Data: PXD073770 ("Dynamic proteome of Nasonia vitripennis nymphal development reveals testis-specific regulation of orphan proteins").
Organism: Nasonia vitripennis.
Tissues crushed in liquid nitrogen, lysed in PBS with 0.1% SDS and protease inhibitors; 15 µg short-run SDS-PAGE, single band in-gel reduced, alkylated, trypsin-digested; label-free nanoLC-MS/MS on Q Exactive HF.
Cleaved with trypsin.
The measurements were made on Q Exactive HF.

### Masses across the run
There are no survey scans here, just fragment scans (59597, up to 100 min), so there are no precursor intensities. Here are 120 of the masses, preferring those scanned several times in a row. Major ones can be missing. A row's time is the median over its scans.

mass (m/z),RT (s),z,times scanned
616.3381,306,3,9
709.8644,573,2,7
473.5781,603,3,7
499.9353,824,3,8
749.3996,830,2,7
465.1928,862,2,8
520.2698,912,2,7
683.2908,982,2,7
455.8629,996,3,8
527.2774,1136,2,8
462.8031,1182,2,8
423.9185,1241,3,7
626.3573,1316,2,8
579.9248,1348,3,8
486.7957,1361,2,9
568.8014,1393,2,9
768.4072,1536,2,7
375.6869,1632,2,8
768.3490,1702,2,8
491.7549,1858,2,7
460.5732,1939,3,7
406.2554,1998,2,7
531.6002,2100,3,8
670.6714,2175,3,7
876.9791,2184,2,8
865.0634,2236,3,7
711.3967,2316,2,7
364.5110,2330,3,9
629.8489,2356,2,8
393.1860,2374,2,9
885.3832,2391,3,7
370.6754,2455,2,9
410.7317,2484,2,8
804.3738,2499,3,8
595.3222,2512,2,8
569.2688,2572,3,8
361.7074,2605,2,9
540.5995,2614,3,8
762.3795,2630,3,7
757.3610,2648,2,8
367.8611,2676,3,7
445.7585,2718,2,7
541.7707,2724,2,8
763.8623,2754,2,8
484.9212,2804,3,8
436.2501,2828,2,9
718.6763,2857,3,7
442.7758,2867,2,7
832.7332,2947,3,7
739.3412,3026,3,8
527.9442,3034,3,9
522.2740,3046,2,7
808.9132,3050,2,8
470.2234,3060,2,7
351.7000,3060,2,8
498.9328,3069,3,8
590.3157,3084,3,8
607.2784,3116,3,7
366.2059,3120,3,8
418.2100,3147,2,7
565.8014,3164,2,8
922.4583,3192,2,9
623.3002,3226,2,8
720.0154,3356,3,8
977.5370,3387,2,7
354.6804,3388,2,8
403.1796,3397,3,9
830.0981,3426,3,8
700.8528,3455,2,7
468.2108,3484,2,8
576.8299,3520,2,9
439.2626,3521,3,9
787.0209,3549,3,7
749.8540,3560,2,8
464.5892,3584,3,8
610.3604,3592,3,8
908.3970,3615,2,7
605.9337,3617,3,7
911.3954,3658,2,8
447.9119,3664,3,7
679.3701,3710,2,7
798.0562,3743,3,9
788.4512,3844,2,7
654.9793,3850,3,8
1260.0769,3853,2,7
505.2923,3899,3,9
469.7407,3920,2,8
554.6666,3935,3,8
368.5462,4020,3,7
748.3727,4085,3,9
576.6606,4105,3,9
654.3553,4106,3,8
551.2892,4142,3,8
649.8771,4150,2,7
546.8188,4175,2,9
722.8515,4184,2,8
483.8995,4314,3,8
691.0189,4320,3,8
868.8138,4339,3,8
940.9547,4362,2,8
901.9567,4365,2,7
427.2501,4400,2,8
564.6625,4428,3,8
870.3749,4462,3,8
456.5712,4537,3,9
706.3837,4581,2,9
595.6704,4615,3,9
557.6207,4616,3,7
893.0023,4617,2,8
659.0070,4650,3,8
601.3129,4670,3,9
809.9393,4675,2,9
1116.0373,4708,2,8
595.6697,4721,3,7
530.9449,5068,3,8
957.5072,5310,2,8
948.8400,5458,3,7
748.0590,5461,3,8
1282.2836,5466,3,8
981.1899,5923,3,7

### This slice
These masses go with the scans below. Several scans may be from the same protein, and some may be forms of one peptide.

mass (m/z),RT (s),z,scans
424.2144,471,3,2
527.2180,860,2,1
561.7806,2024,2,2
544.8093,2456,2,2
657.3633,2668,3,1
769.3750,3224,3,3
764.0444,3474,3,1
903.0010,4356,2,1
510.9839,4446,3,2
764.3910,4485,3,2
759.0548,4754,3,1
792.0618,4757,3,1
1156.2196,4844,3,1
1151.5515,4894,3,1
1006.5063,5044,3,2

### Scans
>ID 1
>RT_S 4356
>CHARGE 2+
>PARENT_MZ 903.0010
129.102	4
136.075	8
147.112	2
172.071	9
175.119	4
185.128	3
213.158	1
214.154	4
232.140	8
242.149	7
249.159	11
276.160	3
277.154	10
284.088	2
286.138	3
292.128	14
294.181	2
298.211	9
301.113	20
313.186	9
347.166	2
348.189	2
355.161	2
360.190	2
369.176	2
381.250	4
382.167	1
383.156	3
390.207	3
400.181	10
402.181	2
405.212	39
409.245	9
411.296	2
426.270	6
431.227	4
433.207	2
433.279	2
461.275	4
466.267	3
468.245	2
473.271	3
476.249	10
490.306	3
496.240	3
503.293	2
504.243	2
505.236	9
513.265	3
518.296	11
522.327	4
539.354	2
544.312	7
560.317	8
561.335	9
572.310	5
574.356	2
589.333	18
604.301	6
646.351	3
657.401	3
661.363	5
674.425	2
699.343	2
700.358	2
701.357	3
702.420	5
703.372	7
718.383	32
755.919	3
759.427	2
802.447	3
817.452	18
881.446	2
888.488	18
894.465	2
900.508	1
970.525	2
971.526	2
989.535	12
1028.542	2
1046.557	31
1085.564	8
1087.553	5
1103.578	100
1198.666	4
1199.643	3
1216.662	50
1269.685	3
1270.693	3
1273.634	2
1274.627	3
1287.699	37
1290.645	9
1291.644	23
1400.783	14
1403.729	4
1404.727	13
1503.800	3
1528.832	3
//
Identified fragments: 175.12 y1; 390.21 y3; 503.29 y4; 560.32 y5; 661.36 y6; 718.38 y7; 817.45 y8; 888.49 y9; 989.54 y10; 1046.56 y11; 1103.58 y12; 1216.66 y13; 1287.70 y14; 1400.78 y15; 1528.83 y16; 277.15 b2; 405.21 b3; 518.30 b4; 589.33 b5; 702.42 b6; 701.36 y7-NH3; 1028.54 y11-H2O; 1085.56 y12-H2O; 1199.64 y13-NH3; 1269.69 y14-H2O; 755.92 y16-H2O++; 572.31 b5-NH3; 970.53 b10-H2O; 971.53 b10-NH3; 249.16 a2; 561.34 a5; 674.43 a6; 185.13 internal-LA; 214.15 internal-QL-CO; 242.15 internal-QL; 292.13 internal-YQ; 298.21 internal-LAL; 313.19 internal-QLA; 426.27 internal-QLAL; 476.25 internal-YQLA; 136.08 immonium Y; 1270.69 y14-H2O M+1
Top candidate: LYQLALGGTAVGTGLNTR
Certainty: 99%
Likely interfering peptide: NGEVLWNTSVVVGTDGR, 2+, precursor 901.96. Ions: 172.07 b2; 232.14 y2; 301.11 b3; 347.17 y3; 400.18 b4; 505.24 y5; 513.27 b5; 604.30 y6; 699.34 b6; 703.37 y7; 1290.65 y12; 1403.73 y13

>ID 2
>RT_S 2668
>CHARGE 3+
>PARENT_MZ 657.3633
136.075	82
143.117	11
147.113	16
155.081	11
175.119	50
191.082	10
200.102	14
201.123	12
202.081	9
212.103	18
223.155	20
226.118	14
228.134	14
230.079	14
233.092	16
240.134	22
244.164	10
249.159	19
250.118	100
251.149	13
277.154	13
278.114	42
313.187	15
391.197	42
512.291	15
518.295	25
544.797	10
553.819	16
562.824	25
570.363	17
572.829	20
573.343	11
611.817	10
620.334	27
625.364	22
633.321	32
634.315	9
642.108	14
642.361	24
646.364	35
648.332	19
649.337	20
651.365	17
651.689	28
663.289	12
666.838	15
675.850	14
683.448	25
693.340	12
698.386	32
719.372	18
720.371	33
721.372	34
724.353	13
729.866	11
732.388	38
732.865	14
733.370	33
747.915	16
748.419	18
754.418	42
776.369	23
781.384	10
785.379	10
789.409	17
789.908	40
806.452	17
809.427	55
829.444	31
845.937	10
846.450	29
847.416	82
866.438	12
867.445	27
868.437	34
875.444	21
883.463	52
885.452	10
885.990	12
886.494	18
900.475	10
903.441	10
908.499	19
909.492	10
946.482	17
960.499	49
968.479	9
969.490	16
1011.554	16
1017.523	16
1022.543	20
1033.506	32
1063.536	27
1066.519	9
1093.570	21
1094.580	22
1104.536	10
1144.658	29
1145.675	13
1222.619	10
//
Identified fragments: 175.12 y1; 806.45 y7; 1144.66 y10; 572.83 y10++; 698.39 y13++; 747.92 y14++; 829.44 y15++; 885.99 y16++; 200.10 b2; 313.19 b3; 1033.51 b10-H2O; 651.37 precursor-H2O+++; 651.69 precursor-NH3+++; 136.08 immonium Y; 748.42 y14++ M+1; 886.49 y16++ M+1
Top candidate: QAIYVGGHPQLHLGQPVR
Certainty: 85%
Other possibilities: another sequence or form (15%)
Likely interfering peptide: NYILDQQANVYGSAQKR, 3+, precursor 656.67. Ions: 278.11 b2; 391.20 b3; 646.36 y6; 809.43 y7; 1093.57 y10

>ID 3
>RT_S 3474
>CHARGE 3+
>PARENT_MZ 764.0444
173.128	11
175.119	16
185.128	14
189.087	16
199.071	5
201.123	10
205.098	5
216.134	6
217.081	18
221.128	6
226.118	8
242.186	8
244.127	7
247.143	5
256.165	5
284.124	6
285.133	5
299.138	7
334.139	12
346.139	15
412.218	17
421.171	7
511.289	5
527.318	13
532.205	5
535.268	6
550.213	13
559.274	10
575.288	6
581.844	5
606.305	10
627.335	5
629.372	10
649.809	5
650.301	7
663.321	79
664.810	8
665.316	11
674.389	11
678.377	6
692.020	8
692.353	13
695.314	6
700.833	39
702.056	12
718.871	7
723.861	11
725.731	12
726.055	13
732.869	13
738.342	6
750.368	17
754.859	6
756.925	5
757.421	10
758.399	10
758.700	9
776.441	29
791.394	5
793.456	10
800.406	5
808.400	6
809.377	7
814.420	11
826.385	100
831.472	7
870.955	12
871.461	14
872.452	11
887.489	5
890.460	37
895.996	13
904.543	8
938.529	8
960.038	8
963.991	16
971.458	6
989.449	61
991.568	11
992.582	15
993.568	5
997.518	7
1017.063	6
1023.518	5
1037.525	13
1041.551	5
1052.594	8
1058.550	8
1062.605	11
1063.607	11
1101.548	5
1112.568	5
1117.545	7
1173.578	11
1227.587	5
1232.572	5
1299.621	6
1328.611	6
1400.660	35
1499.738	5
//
Identified fragments: 175.12 y1; 535.27 y4; 606.31 y5; 663.32 y6; 826.39 y7; 989.45 y8; 1117.55 y9; 559.27 y9++; 1232.57 y10; 1400.66 y12; 700.83 y12++; 1499.74 y13; 750.37 y13++; 814.42 y14++; 870.96 y15++; 963.99 y17++; 1037.53 y18++; 692.02 y18+++; 217.08 b2; 421.17 b4; 550.21 b5; 791.39 b7; 890.46 b8; 1058.55 b10; 1173.58 b11; 732.87 b13++; 199.07 b2-H2O; 346.14 b3-H2O; 532.21 b5-H2O; 872.45 b8-H2O; 723.86 b13-H2O++; 189.09 a2; 205.10 internal-FG; 216.13 internal-DK-CO; 242.19 internal-LK; 244.13 internal-DK; 284.12 internal-PAD; 334.14 internal-FGE; 412.22 internal-PADK; 738.34 internal-PADKYY; 692.35 y18+++ M+1; 871.46 y15++ M+1
Top candidate: DTFGELKVPADKYYGAQTMR
Certainty: 99%

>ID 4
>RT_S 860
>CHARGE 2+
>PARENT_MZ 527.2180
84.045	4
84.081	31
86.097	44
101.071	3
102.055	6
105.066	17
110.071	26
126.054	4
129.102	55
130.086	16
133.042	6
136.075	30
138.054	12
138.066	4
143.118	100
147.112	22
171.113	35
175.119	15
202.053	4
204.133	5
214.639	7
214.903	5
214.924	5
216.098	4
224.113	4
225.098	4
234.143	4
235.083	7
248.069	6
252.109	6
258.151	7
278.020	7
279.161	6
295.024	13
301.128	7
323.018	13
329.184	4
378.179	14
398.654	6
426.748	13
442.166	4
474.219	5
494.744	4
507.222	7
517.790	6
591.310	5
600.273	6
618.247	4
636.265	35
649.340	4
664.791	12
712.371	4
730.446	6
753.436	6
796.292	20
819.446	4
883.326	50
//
Identified fragments: 147.11 y1; 378.18 y3; 507.22 y4; 636.27 y5; 796.29 y6; 398.65 y6++; 883.33 y7; 442.17 y7++; 171.11 b2; 129.10 y1-H2O; 130.09 y1-NH3; 618.25 y5-H2O; 143.12 a2; 248.07 internal-SC[+57.0215]; 84.05 immonium E-H2O; 84.08 immonium K-NH3; 86.10 immonium L/I; 102.06 immonium E; 133.04 immonium C(cam)
Top candidate: GLSC[+57.0215]EEC[+57.0215]AK
Certainty: 90%

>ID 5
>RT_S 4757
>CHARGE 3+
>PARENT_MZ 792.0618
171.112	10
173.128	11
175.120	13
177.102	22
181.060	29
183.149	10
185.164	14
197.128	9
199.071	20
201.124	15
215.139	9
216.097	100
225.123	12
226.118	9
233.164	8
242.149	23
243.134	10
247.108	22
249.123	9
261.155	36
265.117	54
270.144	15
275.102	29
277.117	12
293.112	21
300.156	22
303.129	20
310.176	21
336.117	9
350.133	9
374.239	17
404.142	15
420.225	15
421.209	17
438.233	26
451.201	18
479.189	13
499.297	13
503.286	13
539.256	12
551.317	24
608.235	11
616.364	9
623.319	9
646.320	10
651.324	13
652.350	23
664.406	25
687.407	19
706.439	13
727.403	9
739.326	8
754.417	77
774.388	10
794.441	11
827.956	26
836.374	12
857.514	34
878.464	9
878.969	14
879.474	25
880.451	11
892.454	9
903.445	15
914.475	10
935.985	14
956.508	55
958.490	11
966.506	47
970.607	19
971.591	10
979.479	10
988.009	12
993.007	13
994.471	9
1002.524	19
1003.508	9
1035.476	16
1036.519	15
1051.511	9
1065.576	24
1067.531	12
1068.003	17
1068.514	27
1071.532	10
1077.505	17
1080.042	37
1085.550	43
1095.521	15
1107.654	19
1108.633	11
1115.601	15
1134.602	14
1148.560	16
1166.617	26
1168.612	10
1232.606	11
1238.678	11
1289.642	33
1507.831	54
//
Identified fragments: 261.16 y2; 374.24 y3; 503.29 y4; 616.36 y5; 687.41 y6; 857.51 y8; 970.61 y9; 1107.65 y10; 1238.68 y11; 1507.83 y14; 754.42 y14++; 827.96 y15++; 878.46 y16++; 935.99 y17++; 993.01 y18++; 1036.52 y19++; 1080.04 y20++; 216.10 b2; 303.13 b3; 1071.53 y20-NH3++; 199.07 b2-NH3; 242.15 internal-AVA; 270.14 internal-PTA; 404.14 internal-SSND; 651.32 internal-PTAMHI; 878.97 y16++ M+1; 879.47 y16++ M+2
Top candidate: SQSSNDTFPTAMHIAVALEINK
Certainty: 99%

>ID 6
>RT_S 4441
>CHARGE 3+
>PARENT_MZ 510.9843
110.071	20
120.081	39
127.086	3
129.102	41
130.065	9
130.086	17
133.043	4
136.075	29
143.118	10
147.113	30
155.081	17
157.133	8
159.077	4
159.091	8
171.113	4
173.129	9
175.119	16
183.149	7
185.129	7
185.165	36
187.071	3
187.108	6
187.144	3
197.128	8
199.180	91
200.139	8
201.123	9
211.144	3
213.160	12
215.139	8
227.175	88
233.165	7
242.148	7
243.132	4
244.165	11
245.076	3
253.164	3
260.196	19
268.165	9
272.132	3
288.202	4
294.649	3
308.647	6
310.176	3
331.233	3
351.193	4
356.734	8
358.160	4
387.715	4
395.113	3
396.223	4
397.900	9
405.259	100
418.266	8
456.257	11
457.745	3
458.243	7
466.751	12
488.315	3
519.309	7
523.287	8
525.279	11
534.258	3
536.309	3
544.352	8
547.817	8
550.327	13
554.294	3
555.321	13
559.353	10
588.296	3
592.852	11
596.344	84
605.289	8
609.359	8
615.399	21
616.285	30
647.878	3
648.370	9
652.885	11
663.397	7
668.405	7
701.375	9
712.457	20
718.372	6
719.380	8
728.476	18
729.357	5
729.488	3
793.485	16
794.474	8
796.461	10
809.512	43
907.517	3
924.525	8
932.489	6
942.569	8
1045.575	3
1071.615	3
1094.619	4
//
Identified fragments: 147.11 y1; 260.20 y2; 331.23 y3; 418.27 y4; 555.32 y5; 668.41 y6; 796.46 y7; 924.53 y8; 519.31 y9++; 1094.62 y10; 547.82 y10++; 596.34 y11++; 397.90 y11+++; 652.89 y12++; 227.18 b2; 129.10 y1-H2O; 130.09 y1-NH3; 201.12 y4-NH3++; 199.18 a2; 268.17 internal-IPG; 396.22 internal-PGLQ; 110.07 immonium H
Top candidate: ILIPGLQQLHSALK
Certainty: 99%

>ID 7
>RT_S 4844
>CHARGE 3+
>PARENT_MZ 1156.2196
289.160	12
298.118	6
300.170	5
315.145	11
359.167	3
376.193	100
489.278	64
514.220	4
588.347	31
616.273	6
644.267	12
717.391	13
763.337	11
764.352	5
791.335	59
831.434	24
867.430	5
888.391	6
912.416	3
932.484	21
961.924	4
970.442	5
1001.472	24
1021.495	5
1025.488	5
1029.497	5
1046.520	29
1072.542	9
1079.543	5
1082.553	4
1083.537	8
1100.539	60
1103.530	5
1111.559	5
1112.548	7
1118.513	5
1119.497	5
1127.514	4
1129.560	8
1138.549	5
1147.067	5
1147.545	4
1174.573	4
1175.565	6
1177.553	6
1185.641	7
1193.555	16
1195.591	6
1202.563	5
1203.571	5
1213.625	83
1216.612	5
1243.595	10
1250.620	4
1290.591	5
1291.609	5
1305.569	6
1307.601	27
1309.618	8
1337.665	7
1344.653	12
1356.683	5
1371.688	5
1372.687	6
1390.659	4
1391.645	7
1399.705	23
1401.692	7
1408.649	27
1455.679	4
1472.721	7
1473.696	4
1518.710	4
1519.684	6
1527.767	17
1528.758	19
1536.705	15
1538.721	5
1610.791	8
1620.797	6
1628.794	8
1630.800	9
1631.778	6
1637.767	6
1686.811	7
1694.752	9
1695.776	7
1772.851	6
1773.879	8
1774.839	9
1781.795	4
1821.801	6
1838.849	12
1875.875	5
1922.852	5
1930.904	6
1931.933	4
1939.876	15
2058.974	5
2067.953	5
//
Identified fragments: 289.16 y2; 376.19 y3; 489.28 y4; 588.35 y5; 717.39 y6; 831.43 y7; 932.48 y8; 1046.52 y9; 1193.56 y10; 1307.60 y11; 1408.65 y12; 1536.71 y13; 1637.77 y14; 1694.75 y15; 1781.80 y16; 1838.85 y17; 1939.88 y18; 970.44 y18++; 2067.95 y19; 1127.51 y20++; 644.27 b5; 791.34 b6; 888.39 b7; 1001.47 b8; 1100.54 b9; 1213.63 b10; 1399.71 b11; 1527.77 b12; 1628.79 b13; 1772.85 b15; 1930.90 b17; 2058.97 b18; 359.17 y3-NH3; 1029.50 y9-NH3; 1129.56 y10-CH4SO; 1175.57 y10-H2O; 1243.60 y11-CH4SO; 1290.59 y11-NH3; 1344.65 y12-CH4SO; 1390.66 y12-H2O; 1518.71 y13-H2O; 1519.68 y13-NH3; 1774.84 y17-CH4SO; 1821.80 y17-NH3; 1875.88 y18-CH4SO; 1922.85 y18-NH3; 961.92 y18-NH3++; 1118.51 y20-H2O++; 1610.79 b13-H2O; 1021.50 b18-NH3++; 1202.56 b21-NH3++; 1309.62 b23-H2O++; 616.27 a5; 763.34 a6; 1072.54 a9; 300.17 internal-IW; 315.15 internal-WQ; 1528.76 b12 M+1
Top candidate: LYDDHFPLVIWQTGSGTQTNM[+15.9949]NTNEVISNR
Certainty: 99%

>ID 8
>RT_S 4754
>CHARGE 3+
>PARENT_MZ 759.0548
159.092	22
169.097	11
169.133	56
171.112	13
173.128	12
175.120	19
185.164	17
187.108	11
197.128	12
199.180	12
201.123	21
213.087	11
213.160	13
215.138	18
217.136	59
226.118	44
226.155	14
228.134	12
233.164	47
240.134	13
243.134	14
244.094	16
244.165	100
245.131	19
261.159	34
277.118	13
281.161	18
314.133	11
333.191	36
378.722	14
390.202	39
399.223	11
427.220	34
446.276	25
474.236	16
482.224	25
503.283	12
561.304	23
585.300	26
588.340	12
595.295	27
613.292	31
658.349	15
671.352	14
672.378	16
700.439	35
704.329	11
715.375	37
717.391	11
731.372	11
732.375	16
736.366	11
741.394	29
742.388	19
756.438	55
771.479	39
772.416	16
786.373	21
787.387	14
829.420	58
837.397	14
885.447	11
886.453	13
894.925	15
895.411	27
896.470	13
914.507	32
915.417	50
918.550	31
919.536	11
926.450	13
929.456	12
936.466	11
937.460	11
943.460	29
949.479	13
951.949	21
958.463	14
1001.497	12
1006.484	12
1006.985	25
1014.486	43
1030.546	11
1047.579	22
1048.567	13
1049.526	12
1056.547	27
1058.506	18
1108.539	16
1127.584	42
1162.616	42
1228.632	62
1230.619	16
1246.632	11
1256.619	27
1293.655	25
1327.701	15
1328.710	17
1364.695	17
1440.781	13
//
Identified fragments: 482.22 y4; 829.42 y7; 943.46 y8; 1056.55 y9; 1127.58 y10; 1228.63 y11; 1327.70 y12; 1440.78 y13; 245.13 b2; 217.14 a2; 1328.71 y12 M+1
Top candidate: IMNESLM[+15.9949]LVTALNPHIGYDK
Certainty: 85%
Other possibilities: IM[+15.9949]NESLMLVTALNPHIGYDK (15%)
Positional isomers that this scan does not fully resolve.
Likely interfering peptide: LFELVEDC[+57.0215]GPLPK, 2+, precursor 758.89. Ions: 244.17 y2; 261.16 b2; 390.20 b3; 503.28 b4; 671.35 y6; 1014.49 y9; 1256.62 y11

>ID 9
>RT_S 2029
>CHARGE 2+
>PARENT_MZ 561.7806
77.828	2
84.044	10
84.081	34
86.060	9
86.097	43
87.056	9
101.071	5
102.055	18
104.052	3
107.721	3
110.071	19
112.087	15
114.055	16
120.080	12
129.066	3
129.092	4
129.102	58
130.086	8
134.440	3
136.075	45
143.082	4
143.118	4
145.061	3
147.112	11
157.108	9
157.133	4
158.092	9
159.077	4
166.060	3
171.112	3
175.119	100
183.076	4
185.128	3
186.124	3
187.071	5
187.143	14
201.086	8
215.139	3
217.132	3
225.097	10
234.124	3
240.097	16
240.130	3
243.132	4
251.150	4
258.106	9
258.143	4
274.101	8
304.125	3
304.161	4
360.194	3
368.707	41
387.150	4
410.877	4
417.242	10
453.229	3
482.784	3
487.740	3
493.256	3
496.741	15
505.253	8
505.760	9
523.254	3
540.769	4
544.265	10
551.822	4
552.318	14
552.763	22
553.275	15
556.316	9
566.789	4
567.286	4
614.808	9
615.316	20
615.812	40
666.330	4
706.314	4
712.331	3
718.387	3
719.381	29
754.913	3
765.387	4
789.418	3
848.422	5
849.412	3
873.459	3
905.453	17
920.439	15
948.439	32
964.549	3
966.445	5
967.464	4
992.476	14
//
Identified fragments: 175.12 y1; 304.16 y2; 417.24 y3; 368.71 y5++; 505.25 y8++; 114.06 b1; 201.09 b2; 258.11 b3; 387.15 b4; 706.31 b6; 948.44 b8; 157.11 y1-H2O; 158.09 y1-NH3; 556.32 y4-NH3; 719.38 y5-NH3; 360.19 y5-NH3++; 848.42 y6-NH3; 905.45 y7-NH3; 453.23 y7-NH3++; 992.48 y8-NH3; 496.74 y8-NH3++; 183.08 b2-H2O; 240.10 b3-H2O; 86.06 a1; 920.44 a8; 145.06 internal-SG; 159.08 internal-GE-CO; 187.07 internal-GE; 215.14 internal-LE-CO; 243.13 internal-LE; 274.10 internal-SGE; 84.04 immonium E-H2O; 86.10 immonium L/I; 102.06 immonium E; 112.09 immonium R-NH3; 136.08 immonium Y
Top candidate: [+42.0106]-ASGEYRLER
Certainty: 99%

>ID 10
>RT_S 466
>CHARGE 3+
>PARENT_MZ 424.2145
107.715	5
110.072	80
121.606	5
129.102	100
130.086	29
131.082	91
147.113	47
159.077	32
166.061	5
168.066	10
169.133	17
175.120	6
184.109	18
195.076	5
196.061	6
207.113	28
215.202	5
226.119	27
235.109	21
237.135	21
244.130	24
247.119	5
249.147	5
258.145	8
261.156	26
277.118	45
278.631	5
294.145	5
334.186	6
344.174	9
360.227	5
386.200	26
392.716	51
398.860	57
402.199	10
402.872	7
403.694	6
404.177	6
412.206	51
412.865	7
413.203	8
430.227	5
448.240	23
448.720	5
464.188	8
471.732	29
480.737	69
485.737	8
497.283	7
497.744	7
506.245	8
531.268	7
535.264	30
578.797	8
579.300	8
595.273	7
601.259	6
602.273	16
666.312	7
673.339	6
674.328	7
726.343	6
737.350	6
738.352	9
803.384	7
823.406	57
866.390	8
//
Identified fragments: 147.11 y1; 261.16 y2; 131.08 y2++; 360.23 y3; 497.28 y4; 249.15 y4++; 823.41 y7; 412.21 y7++; 480.74 y8++; 578.80 y10++; 386.20 y10+++; 129.10 y1-H2O; 130.09 y1-NH3; 244.13 y2-NH3; 403.69 y7-NH3++; 471.73 y8-H2O++; 195.08 b2-NH3; 294.15 b3-NH3; 184.11 a2; 237.14 internal-VH; 334.19 internal-PVH; 464.19 internal-HPND; 110.07 immonium H; 579.30 y10++ M+1
Top candidate: NPVHPNDHVNK
Certainty: 99%

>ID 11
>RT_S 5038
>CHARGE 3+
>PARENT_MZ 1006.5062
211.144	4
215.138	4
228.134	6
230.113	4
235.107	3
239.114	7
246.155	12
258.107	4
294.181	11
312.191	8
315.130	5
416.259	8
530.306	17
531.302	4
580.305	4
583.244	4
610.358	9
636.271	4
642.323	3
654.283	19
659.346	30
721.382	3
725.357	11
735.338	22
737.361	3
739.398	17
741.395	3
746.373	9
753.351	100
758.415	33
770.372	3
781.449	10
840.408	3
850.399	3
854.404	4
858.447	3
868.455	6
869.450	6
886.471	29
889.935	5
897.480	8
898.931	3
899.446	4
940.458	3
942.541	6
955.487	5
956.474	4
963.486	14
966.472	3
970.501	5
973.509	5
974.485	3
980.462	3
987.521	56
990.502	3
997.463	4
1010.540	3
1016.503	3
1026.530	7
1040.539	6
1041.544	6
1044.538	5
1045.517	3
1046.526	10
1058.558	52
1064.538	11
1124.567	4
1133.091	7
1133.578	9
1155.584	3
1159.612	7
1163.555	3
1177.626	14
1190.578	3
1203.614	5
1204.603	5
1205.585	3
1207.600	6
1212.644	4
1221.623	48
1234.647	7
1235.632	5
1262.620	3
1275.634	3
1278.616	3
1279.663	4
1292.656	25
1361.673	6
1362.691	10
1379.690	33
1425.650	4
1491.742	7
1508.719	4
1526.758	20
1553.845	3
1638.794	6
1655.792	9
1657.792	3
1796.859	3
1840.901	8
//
Identified fragments: 246.16 y2; 416.26 y4; 530.31 y5; 659.35 y6; 758.42 y7; 886.47 y8; 987.52 y9; 1058.56 y10; 1221.62 y11; 1292.66 y12; 1379.69 y13; 1526.76 y14; 1655.79 y15; 1840.90 y17; 1133.09 y21++; 1275.63 y24++; 239.11 b2; 583.24 b5; 654.28 b6; 753.35 b7; 850.40 b8; 963.49 b9; 1064.54 b10; 1177.63 b11; 1234.65 b12; 1362.69 b13; 1491.74 b14; 746.37 b14++; 1638.79 b15; 1796.86 b17; 898.93 b17++; 980.46 b18++; 642.32 y6-NH3; 741.40 y7-NH3; 868.46 y8-H2O; 869.45 y8-NH3; 970.50 y9-NH3; 1040.54 y10-H2O; 1041.54 y10-NH3; 1203.61 y11-H2O; 1204.60 y11-NH3; 1361.67 y13-H2O; 1124.57 y21-NH3++; 636.27 b6-H2O; 735.34 b7-H2O; 1046.53 b10-H2O; 1159.61 b11-H2O; 580.31 b11-H2O++; 737.36 b14-H2O++; 889.94 b17-H2O++; 725.36 a7; 211.14 internal-PL; 215.14 internal-LT; 228.13 internal-QV; 230.11 internal-TQ; 235.11 internal-FS; 258.11 internal-QE; 294.18 internal-PLT-H2O; 312.19 internal-PLT; 315.13 internal-QDA; 610.36 internal-PLTLGQ
Top candidate: THTQDAVPLTLGQEFSAYATQVENGIAR
Certainty: 99%

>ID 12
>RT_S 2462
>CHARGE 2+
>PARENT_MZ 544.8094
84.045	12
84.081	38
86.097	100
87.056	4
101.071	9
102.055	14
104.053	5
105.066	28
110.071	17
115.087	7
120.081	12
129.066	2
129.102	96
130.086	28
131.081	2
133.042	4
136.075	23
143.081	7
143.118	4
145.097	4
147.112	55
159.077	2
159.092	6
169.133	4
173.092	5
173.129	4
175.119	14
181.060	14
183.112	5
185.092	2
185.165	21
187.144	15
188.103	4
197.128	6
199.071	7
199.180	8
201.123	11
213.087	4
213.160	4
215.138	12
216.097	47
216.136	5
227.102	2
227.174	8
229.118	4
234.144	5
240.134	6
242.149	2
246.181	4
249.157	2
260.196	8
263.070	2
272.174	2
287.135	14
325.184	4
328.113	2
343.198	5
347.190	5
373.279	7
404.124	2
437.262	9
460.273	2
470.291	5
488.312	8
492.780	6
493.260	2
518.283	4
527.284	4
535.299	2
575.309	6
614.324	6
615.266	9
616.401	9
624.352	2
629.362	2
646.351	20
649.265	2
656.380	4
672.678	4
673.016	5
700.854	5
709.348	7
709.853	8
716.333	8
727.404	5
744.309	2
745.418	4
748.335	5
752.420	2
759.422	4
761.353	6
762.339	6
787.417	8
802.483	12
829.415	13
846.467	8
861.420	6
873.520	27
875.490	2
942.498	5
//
Identified fragments: 147.11 y1; 260.20 y2; 373.28 y3; 488.31 y4; 616.40 y5; 802.48 y6; 873.52 y7; 437.26 y7++; 216.10 b2; 287.14 b3; 716.33 b6; 829.42 b7; 942.50 b8; 129.10 y1-H2O; 130.09 y1-NH3; 470.29 y4-H2O; 492.78 y8-NH3++; 199.07 b2-NH3; 188.10 a2; 84.05 immonium Q-NH3; 84.08 immonium K-NH3; 86.10 immonium L/I; 101.07 immonium Q; 159.09 immonium W
Top candidate: SQAWKDIIK
Certainty: 99%

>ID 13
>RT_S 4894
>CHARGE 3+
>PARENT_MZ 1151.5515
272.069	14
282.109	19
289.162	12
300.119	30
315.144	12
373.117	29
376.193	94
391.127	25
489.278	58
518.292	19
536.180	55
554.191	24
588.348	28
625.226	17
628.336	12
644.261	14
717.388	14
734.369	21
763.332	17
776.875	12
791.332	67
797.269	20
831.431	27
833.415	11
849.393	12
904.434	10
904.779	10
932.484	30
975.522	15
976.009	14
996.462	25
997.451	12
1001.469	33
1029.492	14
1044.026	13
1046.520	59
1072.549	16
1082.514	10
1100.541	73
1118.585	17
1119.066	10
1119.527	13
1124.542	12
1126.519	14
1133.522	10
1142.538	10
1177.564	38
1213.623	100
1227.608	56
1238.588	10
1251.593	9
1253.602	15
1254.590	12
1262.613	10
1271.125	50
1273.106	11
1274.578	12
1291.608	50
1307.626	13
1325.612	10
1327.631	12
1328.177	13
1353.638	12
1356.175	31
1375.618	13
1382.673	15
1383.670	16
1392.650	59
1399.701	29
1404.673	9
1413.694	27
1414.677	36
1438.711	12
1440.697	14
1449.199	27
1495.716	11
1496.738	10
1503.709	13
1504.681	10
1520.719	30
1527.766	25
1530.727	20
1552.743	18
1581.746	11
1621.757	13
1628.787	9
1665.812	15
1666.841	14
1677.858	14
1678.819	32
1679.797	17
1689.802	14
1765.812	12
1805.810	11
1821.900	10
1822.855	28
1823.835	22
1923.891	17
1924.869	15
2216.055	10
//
Identified fragments: 289.16 y2; 376.19 y3; 489.28 y4; 588.35 y5; 717.39 y6; 831.43 y7; 932.48 y8; 1046.52 y9; 1177.56 y10; 1291.61 y11; 1392.65 y12; 1520.72 y13; 1621.76 y14; 1765.81 y16; 1822.86 y17; 1923.89 y18; 1119.53 y20++; 644.26 b5; 791.33 b6; 1001.47 b8; 1100.54 b9; 1213.62 b10; 1399.70 b11; 1527.77 b12; 1581.75 b28++; 1029.49 y9-NH3; 1274.58 y11-NH3; 1375.62 y12-NH3; 1805.81 y17-NH3; 1072.55 a9; 315.14 internal-WQ
Top candidate: LYDDHFPLVIWQTGSGTQTNMNTNEVISNR with an M+2 precursor
Certainty: 98%

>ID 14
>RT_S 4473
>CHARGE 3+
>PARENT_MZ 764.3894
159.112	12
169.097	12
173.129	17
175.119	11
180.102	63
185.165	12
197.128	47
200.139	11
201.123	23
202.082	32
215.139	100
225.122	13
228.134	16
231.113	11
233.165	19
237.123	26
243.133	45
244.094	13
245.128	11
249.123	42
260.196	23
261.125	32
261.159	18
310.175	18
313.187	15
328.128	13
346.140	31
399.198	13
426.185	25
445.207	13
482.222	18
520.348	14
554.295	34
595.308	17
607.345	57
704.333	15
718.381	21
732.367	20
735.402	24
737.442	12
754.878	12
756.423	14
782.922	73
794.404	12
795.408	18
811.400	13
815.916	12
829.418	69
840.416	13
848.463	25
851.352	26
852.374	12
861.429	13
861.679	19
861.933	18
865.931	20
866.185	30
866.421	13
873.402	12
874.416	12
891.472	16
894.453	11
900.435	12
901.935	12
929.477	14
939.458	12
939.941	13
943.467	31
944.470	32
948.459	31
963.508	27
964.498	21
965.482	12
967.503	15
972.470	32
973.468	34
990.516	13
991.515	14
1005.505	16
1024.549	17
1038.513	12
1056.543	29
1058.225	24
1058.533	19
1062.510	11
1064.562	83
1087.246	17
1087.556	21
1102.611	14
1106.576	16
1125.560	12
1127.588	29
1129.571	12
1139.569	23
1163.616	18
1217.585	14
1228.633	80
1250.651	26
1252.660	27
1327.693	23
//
Relative to scan 8, this peptide measures about 16.00 Da heavier. Shared peaks include that scan's y4, y7, y8, y9, y10, y11 and y12.
Identified fragments: 482.22 y4; 595.31 y5; 732.37 y6; 829.42 y7; 943.47 y8; 1056.54 y9; 1127.59 y10; 1228.63 y11; 1327.69 y12; 794.40 y14++; 261.13 b2; 704.33 b6; 851.35 b7; 811.40 y7-H2O; 197.13 b2-CH4SO; 1217.59 b11-H2O; 840.42 b15-NH3++; 944.47 y8 M+1
Top candidate: IM[+15.9949]NESLM[+15.9949]LVTALNPHIGYDK
Certainty: 90%
Likely interfering peptide: EFSVTDIQPYSIK, 2+, precursor 763.89. Ions: 260.20 y2; 607.35 y5; 735.40 y6; 963.51 y8; 1064.56 y9; 1250.65 y11

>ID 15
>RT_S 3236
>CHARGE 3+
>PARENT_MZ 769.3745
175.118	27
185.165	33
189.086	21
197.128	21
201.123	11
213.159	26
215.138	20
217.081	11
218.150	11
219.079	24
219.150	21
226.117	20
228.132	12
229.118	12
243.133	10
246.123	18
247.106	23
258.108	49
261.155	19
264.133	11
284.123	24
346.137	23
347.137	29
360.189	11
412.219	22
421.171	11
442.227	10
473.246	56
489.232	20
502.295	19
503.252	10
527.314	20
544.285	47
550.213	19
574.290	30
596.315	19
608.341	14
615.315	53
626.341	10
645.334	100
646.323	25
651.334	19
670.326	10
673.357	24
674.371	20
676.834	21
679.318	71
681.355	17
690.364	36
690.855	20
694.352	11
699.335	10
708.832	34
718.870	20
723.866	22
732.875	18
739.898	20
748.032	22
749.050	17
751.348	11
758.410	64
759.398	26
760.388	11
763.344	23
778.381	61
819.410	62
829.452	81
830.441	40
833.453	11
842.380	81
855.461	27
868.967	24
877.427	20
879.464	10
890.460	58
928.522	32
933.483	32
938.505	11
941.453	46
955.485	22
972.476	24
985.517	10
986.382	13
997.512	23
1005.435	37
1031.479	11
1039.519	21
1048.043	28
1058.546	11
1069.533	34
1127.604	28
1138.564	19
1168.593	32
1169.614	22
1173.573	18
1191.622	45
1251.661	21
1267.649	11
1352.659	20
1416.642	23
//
Compared with scan 3, this peptide measures about 15.99 Da heavier. Shared peaks include that scan's b2, b4, b5, b8, b10, b11, b13++ and y1. Shifted by that mass, divided by the ion's charge: scan 3's y6 to 679.32, y7 to 842.38, y8 to 1005.44, y12 to 1416.64, y12++ to 708.83.
Identified fragments: 175.12 y1; 679.32 y6; 842.38 y7; 1005.44 y8; 1416.64 y12; 708.83 y12++; 217.08 b2; 421.17 b4; 550.21 b5; 890.46 b8; 1058.55 b10; 1173.57 b11; 651.33 b12++; 732.88 b13++; 615.32 y6-CH4SO; 778.38 y7-CH4SO; 1069.53 y9-CH4SO; 1352.66 y12-CH4SO; 676.83 y12-CH4SO++; 346.14 b3-H2O; 723.87 b13-H2O++; 189.09 a2
Top candidate: DTFGELKVPADKYYGAQTM[+15.9949]R
Certainty: 99%

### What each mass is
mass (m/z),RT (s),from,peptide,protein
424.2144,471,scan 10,NPVHPNDHVNK,fumarate hydratase (A0A7M7TBK3)
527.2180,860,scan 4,GLSC[+57.0215]EEC[+57.0215]AK,Laminin subunit alpha (A0A7M7Q8R6)
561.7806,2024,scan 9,[+42.0106]-ASGEYRLER,fumarate hydratase (A0A7M7TBK3)
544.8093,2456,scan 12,SQAWKDIIK,fumarate hydratase (A0A7M7TBK3)
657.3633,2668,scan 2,QAIYVGGHPQLHLGQPVR,Laminin subunit alpha (A0A7M7Q8R6)
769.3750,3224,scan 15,DTFGELKVPADKYYGAQTM[+15.9949]R,fumarate hydratase (A0A7M7TBK3)
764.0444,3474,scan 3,DTFGELKVPADKYYGAQTMR,fumarate hydratase (A0A7M7TBK3)
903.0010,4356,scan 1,LYQLALGGTAVGTGLNTR,fumarate hydratase (A0A7M7TBK3)
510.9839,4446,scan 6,ILIPGLQQLHSALK,fumarate hydratase (A0A7M7TBK3)
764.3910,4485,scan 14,IM[+15.9949]NESLM[+15.9949]LVTALNPHIGYDK,fumarate hydratase (A0A7M7TBK3)
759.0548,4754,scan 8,IMNESLM[+15.9949]LVTALNPHIGYDK (site uncertain),fumarate hydratase (A0A7M7TBK3)
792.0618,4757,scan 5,SQSSNDTFPTAMHIAVALEINK,fumarate hydratase (A0A7M7TBK3)
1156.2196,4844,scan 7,LYDDHFPLVIWQTGSGTQTNM[+15.9949]NTNEVISNR,fumarate hydratase (A0A7M7TBK3)
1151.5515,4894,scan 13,LYDDHFPLVIWQTGSGTQTNMNTNEVISNR with an M+2 precursor,fumarate hydratase (A0A7M7TBK3)
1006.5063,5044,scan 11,THTQDAVPLTLGQEFSAYATQVENGIAR,fumarate hydratase (A0A7M7TBK3)

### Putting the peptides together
- Scans 1, 3, 5, 6, 7, 8, 9, 10, 11, 12, 13, 14 and 15: 10 peptides of fumarate hydratase (A0A7M7TBK3). These scans cover residues 43-71, 129-158, 171-217, 220-228, 232-259, 267-284 and 446-465 of its 507 residues.
- Scans 2 and 4: 2 peptides of Laminin subunit alpha (A0A7M7Q8R6). These scans cover residues 1787-1795 and 3648-3665 of its 3706 residues.